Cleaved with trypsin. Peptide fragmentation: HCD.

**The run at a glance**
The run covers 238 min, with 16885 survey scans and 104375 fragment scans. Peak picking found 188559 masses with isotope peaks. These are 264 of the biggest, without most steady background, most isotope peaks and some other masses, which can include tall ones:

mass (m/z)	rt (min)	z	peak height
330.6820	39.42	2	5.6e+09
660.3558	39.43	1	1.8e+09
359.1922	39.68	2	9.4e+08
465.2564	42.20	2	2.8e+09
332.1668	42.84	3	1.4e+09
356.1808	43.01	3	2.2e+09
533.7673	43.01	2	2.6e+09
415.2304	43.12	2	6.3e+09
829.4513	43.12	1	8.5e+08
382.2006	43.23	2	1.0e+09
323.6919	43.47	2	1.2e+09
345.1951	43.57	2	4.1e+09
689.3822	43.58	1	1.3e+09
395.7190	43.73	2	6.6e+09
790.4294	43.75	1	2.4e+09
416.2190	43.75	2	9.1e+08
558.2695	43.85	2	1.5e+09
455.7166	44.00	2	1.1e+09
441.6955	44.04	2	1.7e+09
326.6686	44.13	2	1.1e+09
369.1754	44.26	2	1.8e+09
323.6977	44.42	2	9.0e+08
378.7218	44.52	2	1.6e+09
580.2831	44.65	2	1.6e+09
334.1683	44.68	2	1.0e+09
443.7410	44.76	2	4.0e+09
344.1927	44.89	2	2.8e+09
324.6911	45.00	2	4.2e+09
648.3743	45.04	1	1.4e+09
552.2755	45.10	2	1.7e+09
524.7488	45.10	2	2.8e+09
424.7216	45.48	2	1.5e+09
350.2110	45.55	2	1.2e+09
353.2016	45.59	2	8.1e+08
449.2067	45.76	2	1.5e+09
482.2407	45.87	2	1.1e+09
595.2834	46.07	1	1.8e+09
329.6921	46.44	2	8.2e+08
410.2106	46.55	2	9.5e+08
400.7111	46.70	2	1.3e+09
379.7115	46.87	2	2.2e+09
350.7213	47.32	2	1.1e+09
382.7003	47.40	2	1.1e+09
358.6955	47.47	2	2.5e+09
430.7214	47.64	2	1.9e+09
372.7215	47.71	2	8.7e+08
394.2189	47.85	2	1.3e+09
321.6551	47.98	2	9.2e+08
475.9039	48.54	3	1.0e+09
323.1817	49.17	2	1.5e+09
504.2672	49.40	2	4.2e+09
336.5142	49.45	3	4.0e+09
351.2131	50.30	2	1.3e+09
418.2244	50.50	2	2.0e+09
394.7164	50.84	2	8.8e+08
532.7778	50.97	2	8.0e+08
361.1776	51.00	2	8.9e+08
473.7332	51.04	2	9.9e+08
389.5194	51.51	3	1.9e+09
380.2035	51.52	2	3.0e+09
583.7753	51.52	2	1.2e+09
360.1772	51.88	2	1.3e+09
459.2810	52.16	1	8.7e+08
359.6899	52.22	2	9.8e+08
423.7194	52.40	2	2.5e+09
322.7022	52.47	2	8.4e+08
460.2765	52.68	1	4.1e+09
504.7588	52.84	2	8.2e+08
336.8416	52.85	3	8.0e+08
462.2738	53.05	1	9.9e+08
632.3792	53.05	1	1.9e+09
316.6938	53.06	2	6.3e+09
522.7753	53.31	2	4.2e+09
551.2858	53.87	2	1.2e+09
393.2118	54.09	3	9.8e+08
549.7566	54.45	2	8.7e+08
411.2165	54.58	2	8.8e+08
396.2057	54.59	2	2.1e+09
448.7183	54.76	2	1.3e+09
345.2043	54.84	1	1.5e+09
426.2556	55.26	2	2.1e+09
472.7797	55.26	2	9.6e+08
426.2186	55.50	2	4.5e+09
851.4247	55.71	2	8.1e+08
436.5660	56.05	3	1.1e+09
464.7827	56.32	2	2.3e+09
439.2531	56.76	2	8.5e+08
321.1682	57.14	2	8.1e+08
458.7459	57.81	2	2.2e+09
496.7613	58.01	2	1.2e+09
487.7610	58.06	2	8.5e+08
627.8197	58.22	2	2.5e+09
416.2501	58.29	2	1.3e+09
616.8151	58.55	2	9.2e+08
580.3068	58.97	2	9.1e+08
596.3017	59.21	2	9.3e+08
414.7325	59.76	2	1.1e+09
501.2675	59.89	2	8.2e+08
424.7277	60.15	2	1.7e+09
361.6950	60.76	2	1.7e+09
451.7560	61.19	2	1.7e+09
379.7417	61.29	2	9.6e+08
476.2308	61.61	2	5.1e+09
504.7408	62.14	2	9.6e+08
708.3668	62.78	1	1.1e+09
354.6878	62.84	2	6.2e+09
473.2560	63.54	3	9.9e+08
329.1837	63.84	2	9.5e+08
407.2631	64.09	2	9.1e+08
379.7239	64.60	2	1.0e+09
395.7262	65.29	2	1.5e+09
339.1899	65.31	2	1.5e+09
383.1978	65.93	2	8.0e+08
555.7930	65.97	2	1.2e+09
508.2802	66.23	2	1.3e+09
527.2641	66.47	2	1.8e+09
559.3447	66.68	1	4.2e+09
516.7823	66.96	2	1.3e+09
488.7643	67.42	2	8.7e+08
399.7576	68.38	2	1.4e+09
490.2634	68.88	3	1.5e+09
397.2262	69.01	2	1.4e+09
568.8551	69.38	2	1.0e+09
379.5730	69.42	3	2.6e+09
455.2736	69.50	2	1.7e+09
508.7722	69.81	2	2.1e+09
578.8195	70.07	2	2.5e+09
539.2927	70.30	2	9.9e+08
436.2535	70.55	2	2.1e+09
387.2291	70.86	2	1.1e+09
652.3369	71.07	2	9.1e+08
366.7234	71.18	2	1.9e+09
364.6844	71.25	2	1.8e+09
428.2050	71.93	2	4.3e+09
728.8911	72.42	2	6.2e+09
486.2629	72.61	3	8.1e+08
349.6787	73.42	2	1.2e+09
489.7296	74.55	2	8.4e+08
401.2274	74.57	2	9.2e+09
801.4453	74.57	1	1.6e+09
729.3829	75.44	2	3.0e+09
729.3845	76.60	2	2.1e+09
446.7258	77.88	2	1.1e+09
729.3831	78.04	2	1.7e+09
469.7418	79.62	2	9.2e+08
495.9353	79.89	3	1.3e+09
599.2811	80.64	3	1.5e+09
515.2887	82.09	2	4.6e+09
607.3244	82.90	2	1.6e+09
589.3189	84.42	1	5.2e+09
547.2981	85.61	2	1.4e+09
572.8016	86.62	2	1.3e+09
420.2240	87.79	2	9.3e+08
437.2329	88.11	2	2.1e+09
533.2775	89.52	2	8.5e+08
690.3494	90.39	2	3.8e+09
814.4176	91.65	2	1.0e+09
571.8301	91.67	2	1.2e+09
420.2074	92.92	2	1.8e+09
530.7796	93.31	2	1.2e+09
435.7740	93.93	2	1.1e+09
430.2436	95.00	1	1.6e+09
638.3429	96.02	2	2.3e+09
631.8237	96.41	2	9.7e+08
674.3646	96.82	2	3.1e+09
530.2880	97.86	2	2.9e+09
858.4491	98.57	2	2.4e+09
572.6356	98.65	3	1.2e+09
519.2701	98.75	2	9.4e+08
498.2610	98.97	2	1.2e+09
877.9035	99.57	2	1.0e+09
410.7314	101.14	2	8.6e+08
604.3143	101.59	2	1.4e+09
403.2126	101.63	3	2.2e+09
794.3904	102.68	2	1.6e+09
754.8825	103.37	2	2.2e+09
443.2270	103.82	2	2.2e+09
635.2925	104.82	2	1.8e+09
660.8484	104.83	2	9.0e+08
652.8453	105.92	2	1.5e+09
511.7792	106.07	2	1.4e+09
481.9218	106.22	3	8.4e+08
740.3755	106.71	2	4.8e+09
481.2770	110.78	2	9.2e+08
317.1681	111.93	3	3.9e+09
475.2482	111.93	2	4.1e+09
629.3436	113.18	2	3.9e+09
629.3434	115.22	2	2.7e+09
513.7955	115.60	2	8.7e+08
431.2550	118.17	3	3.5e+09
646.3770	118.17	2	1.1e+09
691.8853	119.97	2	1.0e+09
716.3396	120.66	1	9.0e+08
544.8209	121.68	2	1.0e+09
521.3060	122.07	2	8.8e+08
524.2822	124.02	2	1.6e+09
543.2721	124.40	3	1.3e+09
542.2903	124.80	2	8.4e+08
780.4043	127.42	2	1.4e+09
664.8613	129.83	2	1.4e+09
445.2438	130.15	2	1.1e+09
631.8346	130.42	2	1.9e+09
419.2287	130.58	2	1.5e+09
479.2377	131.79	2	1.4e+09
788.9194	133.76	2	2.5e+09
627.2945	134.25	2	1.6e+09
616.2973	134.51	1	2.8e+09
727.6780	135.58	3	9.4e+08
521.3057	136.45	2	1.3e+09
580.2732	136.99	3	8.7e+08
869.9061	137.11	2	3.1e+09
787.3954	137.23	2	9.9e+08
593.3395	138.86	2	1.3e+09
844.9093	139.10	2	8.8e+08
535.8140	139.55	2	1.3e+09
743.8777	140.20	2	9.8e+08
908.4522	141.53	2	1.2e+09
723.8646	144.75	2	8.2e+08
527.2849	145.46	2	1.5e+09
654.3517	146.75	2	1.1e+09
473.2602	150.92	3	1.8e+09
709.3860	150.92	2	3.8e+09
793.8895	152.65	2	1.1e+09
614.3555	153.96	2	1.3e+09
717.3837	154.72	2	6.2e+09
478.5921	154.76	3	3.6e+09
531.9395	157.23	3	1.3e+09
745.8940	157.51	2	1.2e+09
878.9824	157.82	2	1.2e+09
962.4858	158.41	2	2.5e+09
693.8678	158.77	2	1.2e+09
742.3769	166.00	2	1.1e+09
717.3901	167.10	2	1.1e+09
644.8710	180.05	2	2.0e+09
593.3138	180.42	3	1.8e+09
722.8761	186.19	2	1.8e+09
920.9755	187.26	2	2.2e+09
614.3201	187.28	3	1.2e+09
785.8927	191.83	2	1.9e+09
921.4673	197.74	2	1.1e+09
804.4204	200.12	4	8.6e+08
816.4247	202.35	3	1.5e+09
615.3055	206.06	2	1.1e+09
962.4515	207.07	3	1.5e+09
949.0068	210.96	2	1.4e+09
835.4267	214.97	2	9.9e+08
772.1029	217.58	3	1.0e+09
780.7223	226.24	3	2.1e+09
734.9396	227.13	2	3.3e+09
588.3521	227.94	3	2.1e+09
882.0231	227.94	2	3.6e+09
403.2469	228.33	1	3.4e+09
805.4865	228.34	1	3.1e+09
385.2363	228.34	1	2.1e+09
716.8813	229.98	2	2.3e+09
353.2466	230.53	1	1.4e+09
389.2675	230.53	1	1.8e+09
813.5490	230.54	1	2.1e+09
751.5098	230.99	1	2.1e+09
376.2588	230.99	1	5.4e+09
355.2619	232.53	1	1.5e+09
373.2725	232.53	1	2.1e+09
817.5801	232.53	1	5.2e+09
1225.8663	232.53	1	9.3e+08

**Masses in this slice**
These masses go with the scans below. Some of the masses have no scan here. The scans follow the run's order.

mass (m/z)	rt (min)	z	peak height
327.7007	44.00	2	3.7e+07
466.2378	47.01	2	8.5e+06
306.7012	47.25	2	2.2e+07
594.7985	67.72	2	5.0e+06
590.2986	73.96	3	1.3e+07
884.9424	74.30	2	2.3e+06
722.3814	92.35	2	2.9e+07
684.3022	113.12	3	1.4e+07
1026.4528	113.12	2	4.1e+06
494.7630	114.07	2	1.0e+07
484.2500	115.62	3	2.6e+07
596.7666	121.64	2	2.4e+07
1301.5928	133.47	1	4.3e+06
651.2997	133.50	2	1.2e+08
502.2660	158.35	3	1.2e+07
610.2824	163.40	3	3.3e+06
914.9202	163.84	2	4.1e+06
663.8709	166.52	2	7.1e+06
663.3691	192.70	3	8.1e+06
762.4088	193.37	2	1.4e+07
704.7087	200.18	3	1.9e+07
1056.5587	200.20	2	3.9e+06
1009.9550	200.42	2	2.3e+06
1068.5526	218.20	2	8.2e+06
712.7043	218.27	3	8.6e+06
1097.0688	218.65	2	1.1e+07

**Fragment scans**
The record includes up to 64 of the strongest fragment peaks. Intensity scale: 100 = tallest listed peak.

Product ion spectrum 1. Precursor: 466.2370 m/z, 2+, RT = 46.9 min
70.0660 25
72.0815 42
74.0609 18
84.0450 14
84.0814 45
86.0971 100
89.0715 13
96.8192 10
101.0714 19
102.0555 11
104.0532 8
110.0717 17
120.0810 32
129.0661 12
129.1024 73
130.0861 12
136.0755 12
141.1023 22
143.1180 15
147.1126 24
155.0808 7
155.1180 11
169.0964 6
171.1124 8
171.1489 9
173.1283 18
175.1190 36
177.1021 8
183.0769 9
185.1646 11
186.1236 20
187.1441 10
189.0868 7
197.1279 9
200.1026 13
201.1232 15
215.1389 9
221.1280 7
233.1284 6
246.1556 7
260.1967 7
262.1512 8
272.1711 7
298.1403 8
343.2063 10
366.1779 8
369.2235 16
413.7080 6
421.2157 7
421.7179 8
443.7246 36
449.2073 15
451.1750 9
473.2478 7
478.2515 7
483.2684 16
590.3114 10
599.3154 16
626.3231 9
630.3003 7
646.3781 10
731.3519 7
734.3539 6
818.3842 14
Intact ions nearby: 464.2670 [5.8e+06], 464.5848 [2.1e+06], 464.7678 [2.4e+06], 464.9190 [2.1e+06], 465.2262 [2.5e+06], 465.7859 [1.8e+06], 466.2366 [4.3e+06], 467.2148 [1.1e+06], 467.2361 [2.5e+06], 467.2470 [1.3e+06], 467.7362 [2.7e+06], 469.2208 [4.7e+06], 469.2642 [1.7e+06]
Sequence: ISTM(ox)NPPR (confidence 0.99)
Assignments: 86.10 -> imm. L/I | 175.12 -> y1 | 70.07 -> imm. P | 74.06 -> imm. T | 173.13 -> a2 | 369.22 -> y3 | 483.27 -> y4 | 449.21 -> b4 | 201.12 -> b2 | 818.38 -> y7 | 366.18 -> y6²⁺ | 104.05 -> imm. M | 731.35 -> y6 | 630.30 -> y5 | 272.17 -> y2

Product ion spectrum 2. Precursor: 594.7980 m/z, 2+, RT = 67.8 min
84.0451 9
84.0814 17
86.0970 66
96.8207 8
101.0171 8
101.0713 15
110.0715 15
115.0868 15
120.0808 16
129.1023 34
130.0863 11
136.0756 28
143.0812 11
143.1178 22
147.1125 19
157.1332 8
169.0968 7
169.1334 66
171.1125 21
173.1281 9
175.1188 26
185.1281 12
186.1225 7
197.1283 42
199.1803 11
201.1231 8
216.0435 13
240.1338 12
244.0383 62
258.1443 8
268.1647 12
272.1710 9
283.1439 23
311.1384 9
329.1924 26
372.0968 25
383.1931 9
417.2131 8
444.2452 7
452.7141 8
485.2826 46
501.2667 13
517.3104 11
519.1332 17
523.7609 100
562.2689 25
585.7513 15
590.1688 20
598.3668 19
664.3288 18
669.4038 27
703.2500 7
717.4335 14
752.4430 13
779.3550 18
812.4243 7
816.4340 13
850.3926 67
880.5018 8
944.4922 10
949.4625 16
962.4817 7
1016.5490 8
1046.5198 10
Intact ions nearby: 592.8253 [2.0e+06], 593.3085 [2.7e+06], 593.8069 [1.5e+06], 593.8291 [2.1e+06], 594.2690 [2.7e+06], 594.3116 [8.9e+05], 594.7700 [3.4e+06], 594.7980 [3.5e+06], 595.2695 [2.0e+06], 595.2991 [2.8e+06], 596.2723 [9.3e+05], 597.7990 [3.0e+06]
Sequence: AAPVADYGPAEK (confidence 0.99)
Assignments: 523.76 -> y10²⁺ | 850.39 -> y8 | 129.10 -> y1-H2O | 136.08 -> imm. Y | 147.11 -> y1 | 779.36 -> y7 | 664.33 -> y6 | 84.08 -> imm. K-NH3 | 949.46 -> y9 | 115.09 -> a2 | 501.27 -> y5 | 240.13 -> b3 | 268.16 -> internal APV | 143.08 -> b2 | 130.09 -> y1-NH3 | 1046.52 -> y10 | 84.05 -> imm. E-H2O | 383.19 -> internal PVAD | 258.14 -> y2-H2O | 444.25 -> y4

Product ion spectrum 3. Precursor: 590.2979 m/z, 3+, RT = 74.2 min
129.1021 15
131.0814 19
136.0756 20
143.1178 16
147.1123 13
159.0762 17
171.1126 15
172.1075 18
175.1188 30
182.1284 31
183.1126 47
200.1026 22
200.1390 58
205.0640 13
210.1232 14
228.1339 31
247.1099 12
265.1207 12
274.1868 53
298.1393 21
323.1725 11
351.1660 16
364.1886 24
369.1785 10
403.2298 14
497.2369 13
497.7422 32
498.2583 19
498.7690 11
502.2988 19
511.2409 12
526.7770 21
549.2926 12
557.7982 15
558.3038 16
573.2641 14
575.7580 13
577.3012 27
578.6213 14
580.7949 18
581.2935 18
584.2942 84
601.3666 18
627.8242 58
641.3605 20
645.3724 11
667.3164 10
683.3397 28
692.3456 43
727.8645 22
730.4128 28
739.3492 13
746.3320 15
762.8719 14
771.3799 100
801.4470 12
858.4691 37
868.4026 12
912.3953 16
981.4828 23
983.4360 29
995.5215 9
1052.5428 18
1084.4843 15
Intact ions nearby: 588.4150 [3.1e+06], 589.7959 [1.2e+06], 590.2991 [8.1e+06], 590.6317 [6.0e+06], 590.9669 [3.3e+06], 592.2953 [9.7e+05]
Sequence: QVSAETTGHQEVVEVR (confidence 0.99)
Assignments: 771.38 -> y14²⁺ | 584.29 -> precursor-H2O³⁺ | 627.82 -> y11²⁺ | 200.14 -> a2 | 274.19 -> y2 | 692.35 -> y12²⁺ | 858.47 -> y7 | 228.13 -> b2 | 175.12 -> y1 | 730.41 -> y6 | 683.34 -> y12-H2O²⁺ | 577.30 -> y10²⁺ | 727.86 -> y13²⁺ | 526.78 -> y9²⁺ | 298.14 -> b3-NH3 | 502.30 -> y4 | 131.08 -> internal SA-CO | 1052.54 -> y9 | 601.37 -> y5 | 159.08 -> internal SA | 762.87 -> y14-NH3²⁺ | 403.23 -> y3 | 210.12 -> b2-H2O | 575.76 -> b11-H2O²⁺ | 739.35 -> b14-H2O²⁺ | 497.24 -> b5-H2O | 511.24 -> b10-H2O²⁺ | 369.18 -> b4-NH3 | 995.52 -> y8

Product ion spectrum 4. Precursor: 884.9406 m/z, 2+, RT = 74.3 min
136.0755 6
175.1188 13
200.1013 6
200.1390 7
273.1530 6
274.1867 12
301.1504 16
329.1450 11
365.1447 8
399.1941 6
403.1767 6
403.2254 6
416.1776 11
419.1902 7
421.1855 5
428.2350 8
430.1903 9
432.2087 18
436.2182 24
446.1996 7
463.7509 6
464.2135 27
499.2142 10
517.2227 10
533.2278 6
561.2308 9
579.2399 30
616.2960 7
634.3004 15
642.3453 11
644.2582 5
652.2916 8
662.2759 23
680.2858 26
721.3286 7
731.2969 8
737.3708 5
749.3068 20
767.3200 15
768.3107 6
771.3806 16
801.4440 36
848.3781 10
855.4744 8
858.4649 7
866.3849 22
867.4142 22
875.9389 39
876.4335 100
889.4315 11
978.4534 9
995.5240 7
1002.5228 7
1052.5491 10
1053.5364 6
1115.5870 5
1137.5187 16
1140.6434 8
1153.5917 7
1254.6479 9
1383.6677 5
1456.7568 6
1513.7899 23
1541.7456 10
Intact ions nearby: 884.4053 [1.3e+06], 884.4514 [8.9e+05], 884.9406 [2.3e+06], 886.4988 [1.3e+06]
Same neutral mass as scan 3, at another charge and at about the same time. Recurring here: scan 3's y1, y2, y3, y7, y8, y9 and y14²⁺.
Sequence: QVSAETTGHQEVVEVR (confidence 0.99)
Assignments: 876.43 -> precursor-NH3²⁺ | 875.94 -> precursor-H2O²⁺ | 771.38 -> y14²⁺ | 634.30 -> b12²⁺ | 175.12 -> y1 | 274.19 -> y2 | 1541.75 -> y14 | 1052.55 -> y9 | 1254.65 -> y11 | 200.14 -> a2 | 616.30 -> b6 | 1153.59 -> y10 | 995.52 -> y8 | 858.46 -> y7 | 403.23 -> y3 | 1383.67 -> y12

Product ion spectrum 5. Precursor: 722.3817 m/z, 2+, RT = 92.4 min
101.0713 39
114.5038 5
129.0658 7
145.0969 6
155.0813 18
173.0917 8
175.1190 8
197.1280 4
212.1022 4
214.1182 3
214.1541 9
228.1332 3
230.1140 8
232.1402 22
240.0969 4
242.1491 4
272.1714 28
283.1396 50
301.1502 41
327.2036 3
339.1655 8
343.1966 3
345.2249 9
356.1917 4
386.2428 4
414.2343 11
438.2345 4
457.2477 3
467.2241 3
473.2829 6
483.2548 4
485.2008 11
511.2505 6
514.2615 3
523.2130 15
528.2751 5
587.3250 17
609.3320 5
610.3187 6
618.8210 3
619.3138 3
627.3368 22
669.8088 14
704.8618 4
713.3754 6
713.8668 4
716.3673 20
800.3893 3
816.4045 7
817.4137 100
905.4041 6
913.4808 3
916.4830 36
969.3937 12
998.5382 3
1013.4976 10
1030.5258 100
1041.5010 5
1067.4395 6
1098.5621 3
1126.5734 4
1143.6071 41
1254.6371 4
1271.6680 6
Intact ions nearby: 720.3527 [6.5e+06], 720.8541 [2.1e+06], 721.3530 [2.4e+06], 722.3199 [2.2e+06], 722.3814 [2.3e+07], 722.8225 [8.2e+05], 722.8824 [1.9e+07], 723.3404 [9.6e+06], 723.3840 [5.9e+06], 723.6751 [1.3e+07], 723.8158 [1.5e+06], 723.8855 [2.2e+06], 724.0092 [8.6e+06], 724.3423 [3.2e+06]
Sequence: ATQINVTENQIGR (confidence 0.99)
Assignments: 817.41 -> y7 | 1030.53 -> y9 | 283.14 -> b3-H2O | 1143.61 -> y10 | 301.15 -> b3 | 101.07 -> imm. Q | 916.48 -> y8 | 232.14 -> y2 | 716.37 -> y6 | 155.08 -> b2-H2O | 587.33 -> y5 | 414.23 -> b4 | 1013.50 -> y9-NH3 | 345.22 -> y3 | 214.15 -> internal QI-CO | 173.09 -> b2 | 175.12 -> y1 | 230.11 -> internal TQ | 610.32 -> b6-NH3 | 511.25 -> b5-NH3 | 713.38 -> precursor-H2O²⁺ | 145.10 -> a2 | 473.28 -> y4 | 1271.67 -> y11 | 528.28 -> b5 | 609.33 -> b6-H2O | 242.15 -> internal QI | 1126.57 -> y10-NH3 | 713.87 -> precursor-NH3²⁺ | 212.10 -> internal TQ-H2O | 356.19 -> internal QIN | 1254.64 -> y11-NH3 | 800.39 -> y7-NH3 | 343.20 -> internal TQI | 327.20 -> internal INV | 228.13 -> internal IN | 214.12 -> internal NV

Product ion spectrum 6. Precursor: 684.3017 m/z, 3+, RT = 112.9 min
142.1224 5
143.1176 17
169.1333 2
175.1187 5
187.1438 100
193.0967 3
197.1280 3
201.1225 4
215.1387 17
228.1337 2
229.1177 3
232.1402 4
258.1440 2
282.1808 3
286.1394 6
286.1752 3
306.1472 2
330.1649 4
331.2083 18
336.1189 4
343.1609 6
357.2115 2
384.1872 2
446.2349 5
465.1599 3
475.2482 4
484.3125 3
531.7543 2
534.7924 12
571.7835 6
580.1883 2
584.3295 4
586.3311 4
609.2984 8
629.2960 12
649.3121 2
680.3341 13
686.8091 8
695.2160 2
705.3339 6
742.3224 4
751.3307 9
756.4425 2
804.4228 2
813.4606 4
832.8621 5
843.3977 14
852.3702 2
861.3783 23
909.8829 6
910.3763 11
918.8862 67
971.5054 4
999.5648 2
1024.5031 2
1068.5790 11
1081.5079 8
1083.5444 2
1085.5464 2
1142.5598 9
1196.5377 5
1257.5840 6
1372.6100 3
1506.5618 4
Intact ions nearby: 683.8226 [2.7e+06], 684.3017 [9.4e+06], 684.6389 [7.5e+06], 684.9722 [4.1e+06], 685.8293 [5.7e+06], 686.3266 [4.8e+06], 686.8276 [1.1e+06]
Sequence: TIDGYEDN(deam)GNKYAYDVGR (confidence 0.99)
Assignments: 187.14 -> a2 | 918.89 -> y16²⁺ | 861.38 -> y15²⁺ | 331.21 -> y3 | 215.14 -> b2 | 843.40 -> y7 | 680.33 -> y6 | 629.30 -> y11²⁺ | 910.38 -> y16-H2O²⁺ M+1 | 751.33 -> y13²⁺ | 1142.56 -> y10 | 609.30 -> y5 | 686.81 -> y12²⁺ | 571.78 -> y10²⁺ | 909.88 -> y16-H2O²⁺ | 1257.58 -> y11 | 286.14 -> internal IDG | 832.86 -> y14²⁺ | 175.12 -> y1 | 446.23 -> y4 | 336.12 -> internal DGY | 232.14 -> y2 | 330.16 -> b3 | 201.12 -> internal ID-CO | 742.32 -> y13-H2O²⁺ | 1372.61 -> y12 | 229.12 -> internal ID | 197.13 -> b2-H2O | 465.16 -> internal DGYE | 852.37 -> y15-H2O²⁺

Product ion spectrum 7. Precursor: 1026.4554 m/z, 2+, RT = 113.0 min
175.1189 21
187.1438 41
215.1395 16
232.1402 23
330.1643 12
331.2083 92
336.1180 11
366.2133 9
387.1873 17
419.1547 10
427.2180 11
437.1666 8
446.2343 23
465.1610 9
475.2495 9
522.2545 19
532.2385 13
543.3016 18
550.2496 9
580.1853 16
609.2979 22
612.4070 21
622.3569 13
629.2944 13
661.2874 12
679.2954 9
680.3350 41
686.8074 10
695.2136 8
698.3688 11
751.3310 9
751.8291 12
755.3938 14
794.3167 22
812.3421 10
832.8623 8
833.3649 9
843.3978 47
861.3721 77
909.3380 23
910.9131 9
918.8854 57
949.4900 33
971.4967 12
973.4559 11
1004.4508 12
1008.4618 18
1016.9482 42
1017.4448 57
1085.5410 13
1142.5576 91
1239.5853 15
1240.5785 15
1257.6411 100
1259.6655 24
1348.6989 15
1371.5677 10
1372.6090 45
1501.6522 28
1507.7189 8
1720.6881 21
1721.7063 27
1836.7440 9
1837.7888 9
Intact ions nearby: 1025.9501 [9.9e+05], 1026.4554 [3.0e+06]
Sequence: TIDGYEDN(deam)GNKYAYDVGR at M+1 (confidence 0.90)
Assignments: 331.21 -> y3 | 1142.56 -> y10 | 861.37 -> y15²⁺ | 918.89 -> y16²⁺ | 1017.44 -> precursor-NH3²⁺ | 843.40 -> y7 | 1372.61 -> y12 | 1016.95 -> precursor-H2O²⁺ | 187.14 -> a2 | 680.34 -> y6 | 1501.65 -> y13 | 232.14 -> y2 | 446.23 -> y4 | 909.34 -> b8 | 794.32 -> b7 | 609.30 -> y5 | 1720.69 -> b15 | 175.12 -> y1 | 522.25 -> a5 | 387.19 -> b4 | 215.14 -> b2 | 532.24 -> b5-H2O | 1085.54 -> y9 | 629.29 -> y11²⁺ | 661.29 -> b6-H2O | 971.50 -> y8 | 330.16 -> b3 | 751.83 -> y13²⁺ M+1 | 336.12 -> internal DGY | 686.81 -> y12²⁺ | 1371.57 -> b12 | 833.36 -> y14²⁺ M+1 | 751.33 -> y13²⁺ | 679.30 -> b6 | 550.25 -> b5 | 465.16 -> internal DGYE | 832.86 -> y14²⁺

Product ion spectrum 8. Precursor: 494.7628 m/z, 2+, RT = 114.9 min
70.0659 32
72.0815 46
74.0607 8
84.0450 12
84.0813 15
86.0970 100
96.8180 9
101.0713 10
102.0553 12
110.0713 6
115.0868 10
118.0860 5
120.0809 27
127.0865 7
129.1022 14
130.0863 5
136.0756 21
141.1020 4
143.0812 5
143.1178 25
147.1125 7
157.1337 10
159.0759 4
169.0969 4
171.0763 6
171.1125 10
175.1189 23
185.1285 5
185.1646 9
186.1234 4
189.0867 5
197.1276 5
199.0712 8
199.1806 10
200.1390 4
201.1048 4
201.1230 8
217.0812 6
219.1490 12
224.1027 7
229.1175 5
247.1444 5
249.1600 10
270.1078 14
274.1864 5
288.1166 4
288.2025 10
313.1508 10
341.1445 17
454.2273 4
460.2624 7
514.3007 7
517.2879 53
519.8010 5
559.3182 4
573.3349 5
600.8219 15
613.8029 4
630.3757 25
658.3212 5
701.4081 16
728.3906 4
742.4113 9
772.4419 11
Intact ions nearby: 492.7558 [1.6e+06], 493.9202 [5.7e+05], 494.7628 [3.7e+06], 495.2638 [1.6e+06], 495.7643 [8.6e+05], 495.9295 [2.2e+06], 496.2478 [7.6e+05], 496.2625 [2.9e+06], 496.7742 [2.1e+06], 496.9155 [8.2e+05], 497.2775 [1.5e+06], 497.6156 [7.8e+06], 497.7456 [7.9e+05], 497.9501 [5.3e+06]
Sequence: unidentified

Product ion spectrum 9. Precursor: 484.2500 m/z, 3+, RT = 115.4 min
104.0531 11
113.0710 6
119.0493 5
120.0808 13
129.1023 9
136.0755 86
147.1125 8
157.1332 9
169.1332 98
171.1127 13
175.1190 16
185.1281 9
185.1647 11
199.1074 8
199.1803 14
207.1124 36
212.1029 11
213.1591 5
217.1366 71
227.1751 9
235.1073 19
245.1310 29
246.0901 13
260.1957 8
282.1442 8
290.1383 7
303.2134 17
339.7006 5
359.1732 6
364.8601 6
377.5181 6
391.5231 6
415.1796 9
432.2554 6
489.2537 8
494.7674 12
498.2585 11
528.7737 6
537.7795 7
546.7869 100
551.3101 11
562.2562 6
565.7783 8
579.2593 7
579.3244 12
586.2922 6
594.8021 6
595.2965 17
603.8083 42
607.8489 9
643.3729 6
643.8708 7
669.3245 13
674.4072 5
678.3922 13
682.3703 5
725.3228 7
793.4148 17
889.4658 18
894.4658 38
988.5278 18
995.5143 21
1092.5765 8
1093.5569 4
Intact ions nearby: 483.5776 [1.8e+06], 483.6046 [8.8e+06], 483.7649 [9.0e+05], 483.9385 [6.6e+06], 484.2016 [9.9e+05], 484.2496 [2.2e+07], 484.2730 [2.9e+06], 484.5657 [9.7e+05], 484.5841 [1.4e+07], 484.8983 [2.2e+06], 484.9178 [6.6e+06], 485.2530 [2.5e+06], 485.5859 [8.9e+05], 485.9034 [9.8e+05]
Sequence: LMNPTTDVFEKR (confidence 0.99)
Assignments: 546.79 -> y9²⁺ | 217.14 -> a2 | 603.81 -> y10²⁺ | 894.47 -> y7 | 245.13 -> b2 | 995.51 -> y8 | 303.21 -> y2 | 793.41 -> y6 | 595.30 -> y10-NH3²⁺ | 175.12 -> y1 | 171.11 -> internal PT-CO | 678.39 -> y5 | 120.08 -> imm. F | 246.09 -> internal MN | 669.32 -> y11²⁺ | 579.32 -> y4 | 104.05 -> imm. M | 498.26 -> y8²⁺ | 212.10 -> internal NP | 415.18 -> internal PTTD | 199.11 -> internal PT | 1092.58 -> y9 | 489.25 -> y8-H2O²⁺ | 537.78 -> y9-H2O²⁺ | 359.17 -> b3 | 364.86 -> y9³⁺ | 432.26 -> y3 | 594.80 -> y10-H2O²⁺ | 339.70 -> y5²⁺

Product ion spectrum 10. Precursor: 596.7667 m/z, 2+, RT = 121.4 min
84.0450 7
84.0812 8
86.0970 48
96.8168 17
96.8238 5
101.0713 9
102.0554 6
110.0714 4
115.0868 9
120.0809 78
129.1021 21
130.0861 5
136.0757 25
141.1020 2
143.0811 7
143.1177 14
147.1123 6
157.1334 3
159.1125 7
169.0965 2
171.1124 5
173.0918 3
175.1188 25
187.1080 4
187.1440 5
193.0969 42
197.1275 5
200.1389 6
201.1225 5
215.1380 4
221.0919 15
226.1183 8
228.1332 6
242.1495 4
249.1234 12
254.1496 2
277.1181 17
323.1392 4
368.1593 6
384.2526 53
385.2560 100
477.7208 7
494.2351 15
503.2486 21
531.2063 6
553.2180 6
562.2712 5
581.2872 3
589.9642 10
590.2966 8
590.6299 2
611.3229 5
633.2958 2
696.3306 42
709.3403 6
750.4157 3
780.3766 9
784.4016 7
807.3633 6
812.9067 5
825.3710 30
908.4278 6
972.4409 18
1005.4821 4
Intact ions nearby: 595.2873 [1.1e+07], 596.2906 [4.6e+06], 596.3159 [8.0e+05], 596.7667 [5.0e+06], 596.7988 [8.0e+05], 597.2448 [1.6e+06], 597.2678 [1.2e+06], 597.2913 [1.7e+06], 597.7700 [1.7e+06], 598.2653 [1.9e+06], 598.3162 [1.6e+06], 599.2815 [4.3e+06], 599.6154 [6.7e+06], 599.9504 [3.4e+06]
Sequence: GYFETTGFDR (confidence 0.99)
Assignments: 120.08 -> imm. F | 193.10 -> a2 | 696.33 -> y6 | 825.37 -> y7 | 175.12 -> y1 | 136.08 -> imm. Y | 972.44 -> y8 | 221.09 -> b2 | 494.24 -> y4 | 477.72 -> y8-H2O²⁺ | 84.05 -> imm. E-H2O | 807.36 -> y7-H2O | 368.16 -> b3 | 102.06 -> imm. E

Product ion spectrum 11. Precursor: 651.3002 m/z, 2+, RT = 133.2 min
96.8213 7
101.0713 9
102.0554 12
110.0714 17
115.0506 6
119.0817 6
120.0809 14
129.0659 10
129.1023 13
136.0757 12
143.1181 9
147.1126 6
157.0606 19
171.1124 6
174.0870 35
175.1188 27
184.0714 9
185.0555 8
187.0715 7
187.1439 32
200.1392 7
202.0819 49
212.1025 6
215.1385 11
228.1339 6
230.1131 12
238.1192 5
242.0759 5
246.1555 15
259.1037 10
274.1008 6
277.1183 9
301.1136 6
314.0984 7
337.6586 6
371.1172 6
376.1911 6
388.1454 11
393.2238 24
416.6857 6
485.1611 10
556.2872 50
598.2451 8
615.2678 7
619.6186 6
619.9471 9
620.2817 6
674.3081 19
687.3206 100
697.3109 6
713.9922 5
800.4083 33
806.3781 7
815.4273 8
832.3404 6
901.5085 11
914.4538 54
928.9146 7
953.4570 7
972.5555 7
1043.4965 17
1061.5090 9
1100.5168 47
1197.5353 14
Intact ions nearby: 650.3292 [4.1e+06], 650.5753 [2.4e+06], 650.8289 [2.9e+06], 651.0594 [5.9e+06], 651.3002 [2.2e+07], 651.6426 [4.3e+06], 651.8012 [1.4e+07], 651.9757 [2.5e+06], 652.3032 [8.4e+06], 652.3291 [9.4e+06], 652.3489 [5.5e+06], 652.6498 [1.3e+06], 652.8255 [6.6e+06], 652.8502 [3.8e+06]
Sequence: NSGENIMYFAR (confidence 0.99)
Assignments: 687.32 -> y5 | 914.45 -> y7 | 556.29 -> y4 | 202.08 -> b2 | 1100.52 -> y9 | 174.09 -> a2 | 800.41 -> y6 | 175.12 -> y1 | 393.22 -> y3 | 1043.50 -> y8 | 246.16 -> y2 | 120.08 -> imm. F | 102.06 -> imm. E | 136.08 -> imm. Y | 388.15 -> b4 | 259.10 -> b3 | 485.16 -> b5-NH3 | 184.07 -> b2-H2O | 185.06 -> b2-NH3 | 598.25 -> b6-NH3 | 200.14 -> internal NI-CO | 187.07 -> internal GE | 615.27 -> b6 | 301.11 -> internal GEN | 371.12 -> b4-NH3 | 228.13 -> internal NI | 274.10 -> internal SGE | 242.08 -> b3-NH3

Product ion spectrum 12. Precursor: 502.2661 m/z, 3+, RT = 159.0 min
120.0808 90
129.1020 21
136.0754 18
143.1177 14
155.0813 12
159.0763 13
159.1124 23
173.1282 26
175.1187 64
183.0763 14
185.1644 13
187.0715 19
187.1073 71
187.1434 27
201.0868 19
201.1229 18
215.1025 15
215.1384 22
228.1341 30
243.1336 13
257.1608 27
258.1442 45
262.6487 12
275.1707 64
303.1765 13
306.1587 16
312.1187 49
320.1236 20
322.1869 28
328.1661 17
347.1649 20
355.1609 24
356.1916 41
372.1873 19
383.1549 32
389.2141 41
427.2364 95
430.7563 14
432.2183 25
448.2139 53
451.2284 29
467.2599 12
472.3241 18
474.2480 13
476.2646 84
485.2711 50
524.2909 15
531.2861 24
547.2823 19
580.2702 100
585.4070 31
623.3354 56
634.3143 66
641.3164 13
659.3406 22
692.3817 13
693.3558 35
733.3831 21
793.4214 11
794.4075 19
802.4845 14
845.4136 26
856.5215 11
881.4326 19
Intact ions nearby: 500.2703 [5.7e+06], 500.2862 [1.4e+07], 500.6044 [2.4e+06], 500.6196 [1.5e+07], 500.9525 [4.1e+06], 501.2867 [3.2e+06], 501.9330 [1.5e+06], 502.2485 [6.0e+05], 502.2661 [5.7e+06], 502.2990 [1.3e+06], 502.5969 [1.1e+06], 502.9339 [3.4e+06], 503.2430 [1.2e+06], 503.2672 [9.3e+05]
Sequence: DVETITLVSVTGDR (confidence 0.99)
Assignments: 187.11 -> a2 | 634.31 -> y6 | 175.12 -> y1 | 448.21 -> y4 | 733.38 -> y7 | 347.16 -> y3 | 547.28 -> y5 | 215.10 -> b2 | 641.32 -> b6-H2O

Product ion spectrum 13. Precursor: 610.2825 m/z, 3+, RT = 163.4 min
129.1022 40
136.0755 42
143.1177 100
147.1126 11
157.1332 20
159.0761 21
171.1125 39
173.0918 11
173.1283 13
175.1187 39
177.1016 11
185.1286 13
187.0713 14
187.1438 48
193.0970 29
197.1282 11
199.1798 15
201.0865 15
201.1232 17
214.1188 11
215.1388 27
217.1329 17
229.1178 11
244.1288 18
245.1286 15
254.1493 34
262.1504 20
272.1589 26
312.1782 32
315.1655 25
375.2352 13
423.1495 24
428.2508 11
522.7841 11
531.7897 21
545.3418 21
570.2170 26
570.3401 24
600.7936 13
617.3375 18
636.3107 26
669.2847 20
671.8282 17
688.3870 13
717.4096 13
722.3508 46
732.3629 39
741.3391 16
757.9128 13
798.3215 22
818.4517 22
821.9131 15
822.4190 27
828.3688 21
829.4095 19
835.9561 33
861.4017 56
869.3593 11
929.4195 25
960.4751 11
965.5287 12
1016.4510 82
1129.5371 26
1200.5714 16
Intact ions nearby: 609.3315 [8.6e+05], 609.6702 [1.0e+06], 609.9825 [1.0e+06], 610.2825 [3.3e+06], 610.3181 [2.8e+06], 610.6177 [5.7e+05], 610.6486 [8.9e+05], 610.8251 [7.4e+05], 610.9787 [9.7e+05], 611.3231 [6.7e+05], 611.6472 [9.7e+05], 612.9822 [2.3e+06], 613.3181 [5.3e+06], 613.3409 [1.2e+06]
Sequence: (cam)-YSDFVEAVEDNQISR (confidence 0.65); YSD(cam)FVEAVEDNQISR (confidence 0.05)
Assignments (top candidate): 861.40 -> y7 | 136.08 -> imm. Y | 175.12 -> y1 | 732.36 -> y6 | 193.10 -> a1 | 570.22 -> b4 | 423.15 -> b3 | 798.32 -> b6 | 669.28 -> b5 | 262.15 -> y2 | 617.34 -> y5 | 375.24 -> y3 | 869.36 -> b7 | 960.48 -> y8

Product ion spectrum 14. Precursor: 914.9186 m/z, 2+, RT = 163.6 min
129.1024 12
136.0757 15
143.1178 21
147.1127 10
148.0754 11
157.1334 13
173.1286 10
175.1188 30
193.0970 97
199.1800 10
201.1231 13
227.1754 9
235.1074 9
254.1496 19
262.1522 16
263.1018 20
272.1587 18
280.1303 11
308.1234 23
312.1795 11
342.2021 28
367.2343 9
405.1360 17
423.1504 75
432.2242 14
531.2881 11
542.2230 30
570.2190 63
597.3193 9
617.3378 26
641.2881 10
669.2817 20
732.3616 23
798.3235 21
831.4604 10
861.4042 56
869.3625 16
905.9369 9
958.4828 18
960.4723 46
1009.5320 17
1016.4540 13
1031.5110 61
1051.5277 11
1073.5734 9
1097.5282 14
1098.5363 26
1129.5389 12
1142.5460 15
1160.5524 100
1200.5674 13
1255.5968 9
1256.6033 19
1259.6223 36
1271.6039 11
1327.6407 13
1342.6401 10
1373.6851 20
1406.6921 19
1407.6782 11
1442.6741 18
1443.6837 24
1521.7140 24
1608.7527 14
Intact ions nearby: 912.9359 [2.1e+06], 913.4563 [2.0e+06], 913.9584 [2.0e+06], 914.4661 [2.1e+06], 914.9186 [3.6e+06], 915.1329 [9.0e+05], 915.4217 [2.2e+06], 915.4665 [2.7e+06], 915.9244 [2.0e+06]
Sequence: (cam)-YSDFVEAVEDNQISR (confidence 0.90)
Assignments: 1160.55 -> y10 | 193.10 -> a1 | 423.15 -> b3 | 570.22 -> b4 | 1031.51 -> y9 | 861.40 -> y7 | 960.47 -> y8 | 1259.62 -> y11 | 175.12 -> y1 | 542.22 -> a4 | 617.34 -> y5 | 1521.71 -> y13 | 732.36 -> y6 | 308.12 -> b2 | 798.32 -> b6 | 263.10 -> internal DF | 669.28 -> b5 | 1406.69 -> y12 | 405.14 -> b3-H2O | 262.15 -> y2 | 869.36 -> b7 | 136.08 -> imm. Y | 1142.55 -> y10-H2O | 1608.75 -> y14 | 201.12 -> internal IS | 280.13 -> a2 | 641.29 -> a5 | 173.13 -> internal IS-CO | 235.11 -> internal DF-CO

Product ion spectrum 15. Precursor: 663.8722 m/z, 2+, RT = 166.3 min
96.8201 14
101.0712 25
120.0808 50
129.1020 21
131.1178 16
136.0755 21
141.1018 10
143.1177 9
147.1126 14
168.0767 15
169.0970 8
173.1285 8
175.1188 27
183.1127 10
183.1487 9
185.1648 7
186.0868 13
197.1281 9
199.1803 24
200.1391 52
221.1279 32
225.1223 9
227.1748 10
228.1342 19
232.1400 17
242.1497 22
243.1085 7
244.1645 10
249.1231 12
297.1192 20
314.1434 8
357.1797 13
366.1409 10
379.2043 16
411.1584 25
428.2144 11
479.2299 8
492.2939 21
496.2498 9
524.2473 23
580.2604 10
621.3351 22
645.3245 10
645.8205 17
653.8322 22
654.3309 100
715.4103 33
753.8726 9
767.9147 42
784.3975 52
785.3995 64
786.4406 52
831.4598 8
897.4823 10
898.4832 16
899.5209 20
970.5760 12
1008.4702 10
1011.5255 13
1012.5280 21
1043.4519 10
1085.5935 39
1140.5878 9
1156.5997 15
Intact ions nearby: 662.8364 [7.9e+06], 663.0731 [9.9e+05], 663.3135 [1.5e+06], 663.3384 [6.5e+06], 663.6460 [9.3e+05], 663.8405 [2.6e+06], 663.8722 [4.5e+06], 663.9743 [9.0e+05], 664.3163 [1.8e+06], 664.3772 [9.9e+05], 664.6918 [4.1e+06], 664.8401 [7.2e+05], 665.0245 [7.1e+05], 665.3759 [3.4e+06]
Sequence: LQDALAGLEAVAR (confidence 0.99)
Assignments: 786.44 -> y8 | 1085.59 -> y11 | 715.41 -> y7 | 175.12 -> y1 | 101.07 -> imm. Q | 242.15 -> b2 | 899.52 -> y9 | 357.18 -> b3 | 970.58 -> y10 | 428.21 -> b4 | 225.12 -> b2-NH3
Looks chimeric with: QGQNIYELFGR/2 at m/z 662.84, with 186.09 -> b2 | 232.14 -> y2 | 314.14 -> b3 | 492.29 -> y4 | 621.34 -> y5 | 784.40 -> y6 | 897.48 -> y7 | 1011.53 -> y8

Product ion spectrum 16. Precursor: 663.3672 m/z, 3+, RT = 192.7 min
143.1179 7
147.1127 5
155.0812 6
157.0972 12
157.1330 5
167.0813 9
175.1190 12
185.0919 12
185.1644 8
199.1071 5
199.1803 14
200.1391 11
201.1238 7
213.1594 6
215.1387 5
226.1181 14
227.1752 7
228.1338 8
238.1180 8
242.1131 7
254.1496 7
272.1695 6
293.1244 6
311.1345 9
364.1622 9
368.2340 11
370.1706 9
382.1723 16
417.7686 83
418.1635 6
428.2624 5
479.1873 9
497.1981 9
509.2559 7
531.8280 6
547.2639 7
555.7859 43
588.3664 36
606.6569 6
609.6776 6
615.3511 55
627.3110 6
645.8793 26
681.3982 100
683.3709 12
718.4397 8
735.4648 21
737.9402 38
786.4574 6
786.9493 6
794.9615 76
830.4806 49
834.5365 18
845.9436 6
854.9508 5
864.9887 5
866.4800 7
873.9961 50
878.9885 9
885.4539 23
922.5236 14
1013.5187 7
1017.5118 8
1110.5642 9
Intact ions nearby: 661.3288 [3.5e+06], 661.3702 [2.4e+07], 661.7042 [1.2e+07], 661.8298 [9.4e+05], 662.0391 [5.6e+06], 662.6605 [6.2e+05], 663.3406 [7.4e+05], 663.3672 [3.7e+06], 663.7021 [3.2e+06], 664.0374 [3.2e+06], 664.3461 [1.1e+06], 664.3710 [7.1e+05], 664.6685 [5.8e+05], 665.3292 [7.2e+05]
Sequence: SGPSANIADIIDVPLPRPR (confidence 0.99)
Assignments: 681.40 -> y12²⁺ | 417.77 -> y7²⁺ | 794.96 -> y14²⁺ | 615.35 -> y17³⁺ | 874.00 -> y16²⁺ | 830.48 -> y15²⁺ | 737.94 -> y13²⁺ | 588.37 -> y10²⁺ | 645.88 -> y11²⁺ | 735.46 -> y6 | 834.54 -> y7 | 382.17 -> b5-H2O | 922.52 -> y17²⁺ | 199.18 -> internal II-CO | 157.10 -> internal PS-CO | 185.09 -> internal PS | 175.12 -> y1 | 368.23 -> y6²⁺ | 200.14 -> internal NI-CO | 370.17 -> internal PSAN | 167.08 -> internal PS-H2O | 497.20 -> b6-NH3 | 311.13 -> b4-H2O | 718.44 -> y6-NH3 | 228.13 -> internal NI | 227.18 -> internal II | 242.11 -> b3 | 155.08 -> internal GP | 531.83 -> y9²⁺ | 627.31 -> b7 | 272.17 -> y2 | 864.99 -> y16-H2O²⁺

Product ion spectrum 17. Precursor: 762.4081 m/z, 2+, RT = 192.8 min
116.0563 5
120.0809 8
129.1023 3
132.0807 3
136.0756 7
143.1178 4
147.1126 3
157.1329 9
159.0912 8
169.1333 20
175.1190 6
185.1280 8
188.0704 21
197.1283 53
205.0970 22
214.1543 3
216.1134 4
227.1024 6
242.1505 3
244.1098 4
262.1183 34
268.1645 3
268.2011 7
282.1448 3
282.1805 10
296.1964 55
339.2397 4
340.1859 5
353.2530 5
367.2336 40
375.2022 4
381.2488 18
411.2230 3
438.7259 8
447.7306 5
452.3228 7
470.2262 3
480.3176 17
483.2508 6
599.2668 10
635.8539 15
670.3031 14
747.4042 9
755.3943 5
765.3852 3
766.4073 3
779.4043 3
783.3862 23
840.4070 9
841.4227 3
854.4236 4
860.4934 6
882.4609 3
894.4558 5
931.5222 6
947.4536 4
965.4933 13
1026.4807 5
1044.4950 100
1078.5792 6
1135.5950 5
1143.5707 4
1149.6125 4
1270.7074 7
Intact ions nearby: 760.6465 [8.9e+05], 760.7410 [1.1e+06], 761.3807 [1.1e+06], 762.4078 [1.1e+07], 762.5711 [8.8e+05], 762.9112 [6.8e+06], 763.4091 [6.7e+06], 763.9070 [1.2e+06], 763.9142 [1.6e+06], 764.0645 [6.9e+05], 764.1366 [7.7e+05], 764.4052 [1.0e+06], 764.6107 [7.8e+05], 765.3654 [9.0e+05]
Sequence: AIPVVPPSSTEALGW (confidence 0.99)
Assignments: 1044.50 -> y10 | 296.20 -> internal PVV | 262.12 -> y2 | 205.10 -> y1 | 381.25 -> b4 | 480.32 -> b5 | 282.18 -> b3 | 599.27 -> internal PPSSTE | 157.13 -> a2 | 185.13 -> b2 | 159.09 -> imm. W | 452.32 -> a5 | 1078.58 -> b11 | 931.52 -> b10-H2O | 1026.48 -> y10-H2O | 353.25 -> a4 | 375.20 -> y3 | 244.11 -> y2-H2O | 947.45 -> y9 | 1143.57 -> y11 | 1149.61 -> b12 | 282.14 -> internal PPS | 470.23 -> internal PPSST | 242.15 -> internal ALG

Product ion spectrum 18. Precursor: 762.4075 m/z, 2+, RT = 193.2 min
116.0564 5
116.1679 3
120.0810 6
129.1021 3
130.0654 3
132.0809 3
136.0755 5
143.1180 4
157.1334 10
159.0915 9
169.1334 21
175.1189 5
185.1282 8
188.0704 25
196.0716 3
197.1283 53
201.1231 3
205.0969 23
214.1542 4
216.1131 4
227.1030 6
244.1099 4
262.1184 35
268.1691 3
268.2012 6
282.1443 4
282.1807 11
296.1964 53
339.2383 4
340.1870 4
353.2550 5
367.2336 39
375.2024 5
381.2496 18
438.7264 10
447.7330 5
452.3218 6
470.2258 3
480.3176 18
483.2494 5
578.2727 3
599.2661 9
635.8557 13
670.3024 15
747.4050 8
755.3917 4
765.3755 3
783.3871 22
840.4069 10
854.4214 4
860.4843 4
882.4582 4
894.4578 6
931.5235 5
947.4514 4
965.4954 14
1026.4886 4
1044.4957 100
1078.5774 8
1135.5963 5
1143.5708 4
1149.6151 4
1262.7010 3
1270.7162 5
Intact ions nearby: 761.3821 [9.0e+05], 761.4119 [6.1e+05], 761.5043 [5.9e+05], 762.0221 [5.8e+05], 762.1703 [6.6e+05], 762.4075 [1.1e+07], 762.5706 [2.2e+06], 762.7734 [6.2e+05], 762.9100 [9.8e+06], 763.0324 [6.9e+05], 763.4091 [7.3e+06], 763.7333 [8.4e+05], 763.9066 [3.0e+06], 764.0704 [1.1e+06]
The same precursor as scan 17 and at about the same time. Recurring here: scan 17's b11, b12, y1, y2, y3, y9, y10 and y11.
Sequence: AIPVVPPSSTEALGW (confidence 0.99)
Assignments: 1044.50 -> y10 | 296.20 -> internal PVV | 262.12 -> y2 | 205.10 -> y1 | 381.25 -> b4 | 480.32 -> b5 | 282.18 -> b3 | 157.13 -> a2 | 599.27 -> internal PPSSTE | 159.09 -> imm. W | 1078.58 -> b11 | 185.13 -> b2 | 452.32 -> a5 | 931.52 -> b10-H2O | 375.20 -> y3 | 353.26 -> a4 | 947.45 -> y9 | 1026.49 -> y10-H2O | 244.11 -> y2-H2O | 1149.62 -> b12 | 1143.57 -> y11 | 282.14 -> internal PPS | 470.23 -> internal PPSST | 1262.70 -> b13

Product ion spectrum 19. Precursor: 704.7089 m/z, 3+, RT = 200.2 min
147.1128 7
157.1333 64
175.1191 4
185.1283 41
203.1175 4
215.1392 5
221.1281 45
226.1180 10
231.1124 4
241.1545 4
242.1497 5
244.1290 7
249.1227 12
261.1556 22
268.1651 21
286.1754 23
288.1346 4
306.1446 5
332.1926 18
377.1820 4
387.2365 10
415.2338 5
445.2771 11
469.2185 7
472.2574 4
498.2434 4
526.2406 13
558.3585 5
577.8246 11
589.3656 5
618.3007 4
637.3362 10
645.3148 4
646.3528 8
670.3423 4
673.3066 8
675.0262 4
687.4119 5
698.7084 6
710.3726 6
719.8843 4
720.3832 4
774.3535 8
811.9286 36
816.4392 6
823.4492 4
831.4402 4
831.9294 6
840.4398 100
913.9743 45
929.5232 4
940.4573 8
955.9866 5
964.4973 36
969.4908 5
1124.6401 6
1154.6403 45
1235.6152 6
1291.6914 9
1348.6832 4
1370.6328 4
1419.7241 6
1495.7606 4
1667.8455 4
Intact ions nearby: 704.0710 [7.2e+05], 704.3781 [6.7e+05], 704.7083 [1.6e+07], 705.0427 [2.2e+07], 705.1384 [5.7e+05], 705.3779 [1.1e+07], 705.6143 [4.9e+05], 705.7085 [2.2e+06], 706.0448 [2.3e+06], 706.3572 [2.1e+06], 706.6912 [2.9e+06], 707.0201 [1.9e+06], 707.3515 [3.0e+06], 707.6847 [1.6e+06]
Sequence: ALTFGPSFHPQIEEILANK (confidence 0.99)
Assignments: 840.44 -> y15²⁺ | 157.13 -> a2 | 221.13 -> internal TF-CO | 1154.64 -> y10 | 913.97 -> y16²⁺ | 185.13 -> b2 | 964.50 -> y17²⁺ | 811.93 -> y14²⁺ | 286.18 -> b3 | 261.16 -> y2 | 268.17 -> b3-H2O | 332.19 -> y3 | 249.12 -> internal TF | 577.82 -> y10²⁺ | 445.28 -> y4 | 226.12 -> internal PQ | 1291.69 -> y11 | 646.35 -> y11²⁺ | 940.46 -> b9-H2O | 147.11 -> y1 | 469.22 -> internal PSFH | 244.13 -> y2-NH3 | 831.93 -> y15-NH3²⁺ | 816.44 -> y7 | 698.71 -> precursor-H2O³⁺ | 710.37 -> internal PQIEEI | 955.99 -> y17-NH3²⁺ | 215.14 -> internal LT | 242.15 -> internal QI | 558.36 -> y5 | 306.14 -> internal TFG | 415.23 -> b4-H2O | 231.11 -> internal TF-H2O | 288.13 -> internal TFG-H2O | 472.26 -> b5-H2O | 929.52 -> y8 | 1667.85 -> b15 | 720.38 -> y12²⁺ M+1 | 831.44 -> y15-H2O²⁺ | 719.88 -> y12²⁺

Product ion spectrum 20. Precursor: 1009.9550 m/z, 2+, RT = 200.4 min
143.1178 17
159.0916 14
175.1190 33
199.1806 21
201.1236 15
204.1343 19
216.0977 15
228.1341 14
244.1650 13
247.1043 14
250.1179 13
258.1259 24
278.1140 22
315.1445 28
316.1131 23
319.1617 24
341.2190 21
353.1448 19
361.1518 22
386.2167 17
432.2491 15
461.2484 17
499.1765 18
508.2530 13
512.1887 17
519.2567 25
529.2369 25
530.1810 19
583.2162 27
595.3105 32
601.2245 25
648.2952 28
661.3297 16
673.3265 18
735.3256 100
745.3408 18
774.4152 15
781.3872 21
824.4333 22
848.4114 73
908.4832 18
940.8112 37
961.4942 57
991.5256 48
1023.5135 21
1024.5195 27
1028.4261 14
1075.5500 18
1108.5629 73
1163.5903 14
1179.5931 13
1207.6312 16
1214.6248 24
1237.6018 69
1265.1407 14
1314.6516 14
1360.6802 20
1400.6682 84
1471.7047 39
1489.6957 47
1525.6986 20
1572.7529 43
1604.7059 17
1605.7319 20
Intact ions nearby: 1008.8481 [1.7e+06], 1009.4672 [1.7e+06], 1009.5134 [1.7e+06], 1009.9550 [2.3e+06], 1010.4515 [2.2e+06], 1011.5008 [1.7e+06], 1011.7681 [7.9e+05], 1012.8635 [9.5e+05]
Sequence: EEGMTAYEFLLSESQER (confidence 0.99)
Assignments: 735.33 -> y6 | 1400.67 -> y11 | 1108.56 -> y9 | 848.41 -> y7 | 1237.60 -> y10 | 961.49 -> y8 | 1572.75 -> y13 | 1471.70 -> y12 | 175.12 -> y1 | 648.30 -> y5 | 601.22 -> b6-H2O | 519.26 -> y4 | 316.11 -> b3 | 361.15 -> internal GMTA | 201.12 -> internal LS | 216.10 -> internal SQ

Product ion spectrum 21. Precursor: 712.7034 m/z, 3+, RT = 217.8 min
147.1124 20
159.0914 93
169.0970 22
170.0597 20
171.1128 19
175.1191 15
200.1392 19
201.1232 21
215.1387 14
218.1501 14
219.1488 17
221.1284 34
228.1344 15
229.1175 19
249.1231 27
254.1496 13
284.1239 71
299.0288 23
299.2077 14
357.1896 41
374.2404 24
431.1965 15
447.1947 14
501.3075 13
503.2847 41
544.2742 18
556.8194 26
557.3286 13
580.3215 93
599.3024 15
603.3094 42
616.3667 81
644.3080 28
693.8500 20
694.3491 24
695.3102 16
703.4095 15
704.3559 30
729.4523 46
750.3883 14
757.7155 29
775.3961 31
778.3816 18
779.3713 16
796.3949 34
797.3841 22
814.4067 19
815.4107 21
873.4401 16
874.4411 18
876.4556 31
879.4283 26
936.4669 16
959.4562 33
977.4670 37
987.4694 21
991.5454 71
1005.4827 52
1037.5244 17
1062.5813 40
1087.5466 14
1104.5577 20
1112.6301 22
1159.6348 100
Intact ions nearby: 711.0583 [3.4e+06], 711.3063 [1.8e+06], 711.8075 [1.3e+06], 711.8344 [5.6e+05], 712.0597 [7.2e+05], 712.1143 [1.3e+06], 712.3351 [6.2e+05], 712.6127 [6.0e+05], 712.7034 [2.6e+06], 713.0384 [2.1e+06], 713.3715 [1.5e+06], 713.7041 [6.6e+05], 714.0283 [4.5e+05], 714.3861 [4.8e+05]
Sequence: VGGIQANSSYPADFLLENLK (confidence 0.90)
Assignments: 1159.63 -> y10 | 580.32 -> y10²⁺ | 616.37 -> y5 | 284.12 -> internal PAD | 991.55 -> y8 | 729.45 -> y6 | 503.28 -> y4 | 1062.58 -> y9 | 977.47 -> b10 | 796.39 -> b9-H2O | 959.46 -> b10-H2O | 374.24 -> y3 | 797.38 -> b9-NH3 | 147.11 -> y1 | 814.41 -> b9 | 544.27 -> internal PADFL | 228.13 -> internal GGI

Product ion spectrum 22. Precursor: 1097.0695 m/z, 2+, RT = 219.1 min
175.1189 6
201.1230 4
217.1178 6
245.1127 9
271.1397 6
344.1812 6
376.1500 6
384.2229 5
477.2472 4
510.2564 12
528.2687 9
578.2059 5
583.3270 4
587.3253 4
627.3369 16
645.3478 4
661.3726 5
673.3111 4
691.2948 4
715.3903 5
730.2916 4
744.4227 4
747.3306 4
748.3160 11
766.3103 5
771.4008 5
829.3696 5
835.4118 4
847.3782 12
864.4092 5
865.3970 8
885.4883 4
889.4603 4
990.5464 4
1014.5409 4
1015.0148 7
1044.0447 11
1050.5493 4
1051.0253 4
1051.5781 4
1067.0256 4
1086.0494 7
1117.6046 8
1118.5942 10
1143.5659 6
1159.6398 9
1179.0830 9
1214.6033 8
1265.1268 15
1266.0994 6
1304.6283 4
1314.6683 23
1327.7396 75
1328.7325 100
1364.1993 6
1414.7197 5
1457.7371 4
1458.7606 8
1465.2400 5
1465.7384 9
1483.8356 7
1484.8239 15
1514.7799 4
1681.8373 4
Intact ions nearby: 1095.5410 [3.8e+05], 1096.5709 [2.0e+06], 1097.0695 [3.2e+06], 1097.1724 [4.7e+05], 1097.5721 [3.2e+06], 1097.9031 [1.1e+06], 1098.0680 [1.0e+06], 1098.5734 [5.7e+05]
Sequence: (cam)-VGGIQANSSYPADFLLENLK (confidence 0.40); GVRYGLAGDVLVEETSPFQR (confidence 0.15)
Assignments (top candidate): 1159.64 -> y10 | 271.14 -> b3 | 384.22 -> b4 | 1681.84 -> y15 | 583.33 -> b6

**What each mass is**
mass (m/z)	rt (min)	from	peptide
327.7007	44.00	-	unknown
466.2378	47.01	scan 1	ISTM(ox)NPPR
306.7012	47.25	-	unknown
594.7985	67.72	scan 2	AAPVADYGPAEK
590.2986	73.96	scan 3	QVSAETTGHQEVVEVR
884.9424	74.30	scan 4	QVSAETTGHQEVVEVR
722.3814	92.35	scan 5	ATQINVTENQIGR
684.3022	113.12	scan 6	TIDGYEDN(deam)GNKYAYDVGR
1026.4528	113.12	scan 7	TIDGYEDN(deam)GNKYAYDVGR at M+1
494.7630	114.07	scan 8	unknown
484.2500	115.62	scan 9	LMNPTTDVFEKR
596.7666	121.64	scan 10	GYFETTGFDR
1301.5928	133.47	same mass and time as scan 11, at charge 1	NSGENIMYFAR
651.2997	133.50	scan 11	NSGENIMYFAR
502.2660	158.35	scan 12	DVETITLVSVTGDR
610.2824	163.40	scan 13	(cam)-YSDFVEAVEDNQISR (uncertain)
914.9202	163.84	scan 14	(cam)-YSDFVEAVEDNQISR
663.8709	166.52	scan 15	LQDALAGLEAVAR
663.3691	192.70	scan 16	SGPSANIADIIDVPLPRPR
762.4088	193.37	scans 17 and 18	AIPVVPPSSTEALGW
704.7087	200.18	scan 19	ALTFGPSFHPQIEEILANK
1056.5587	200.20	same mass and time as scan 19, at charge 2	ALTFGPSFHPQIEEILANK
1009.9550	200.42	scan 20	EEGMTAYEFLLSESQER
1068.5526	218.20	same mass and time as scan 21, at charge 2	VGGIQANSSYPADFLLENLK
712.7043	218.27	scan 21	VGGIQANSSYPADFLLENLK
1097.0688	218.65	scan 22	(cam)-VGGIQANSSYPADFLLENLK (only a guess)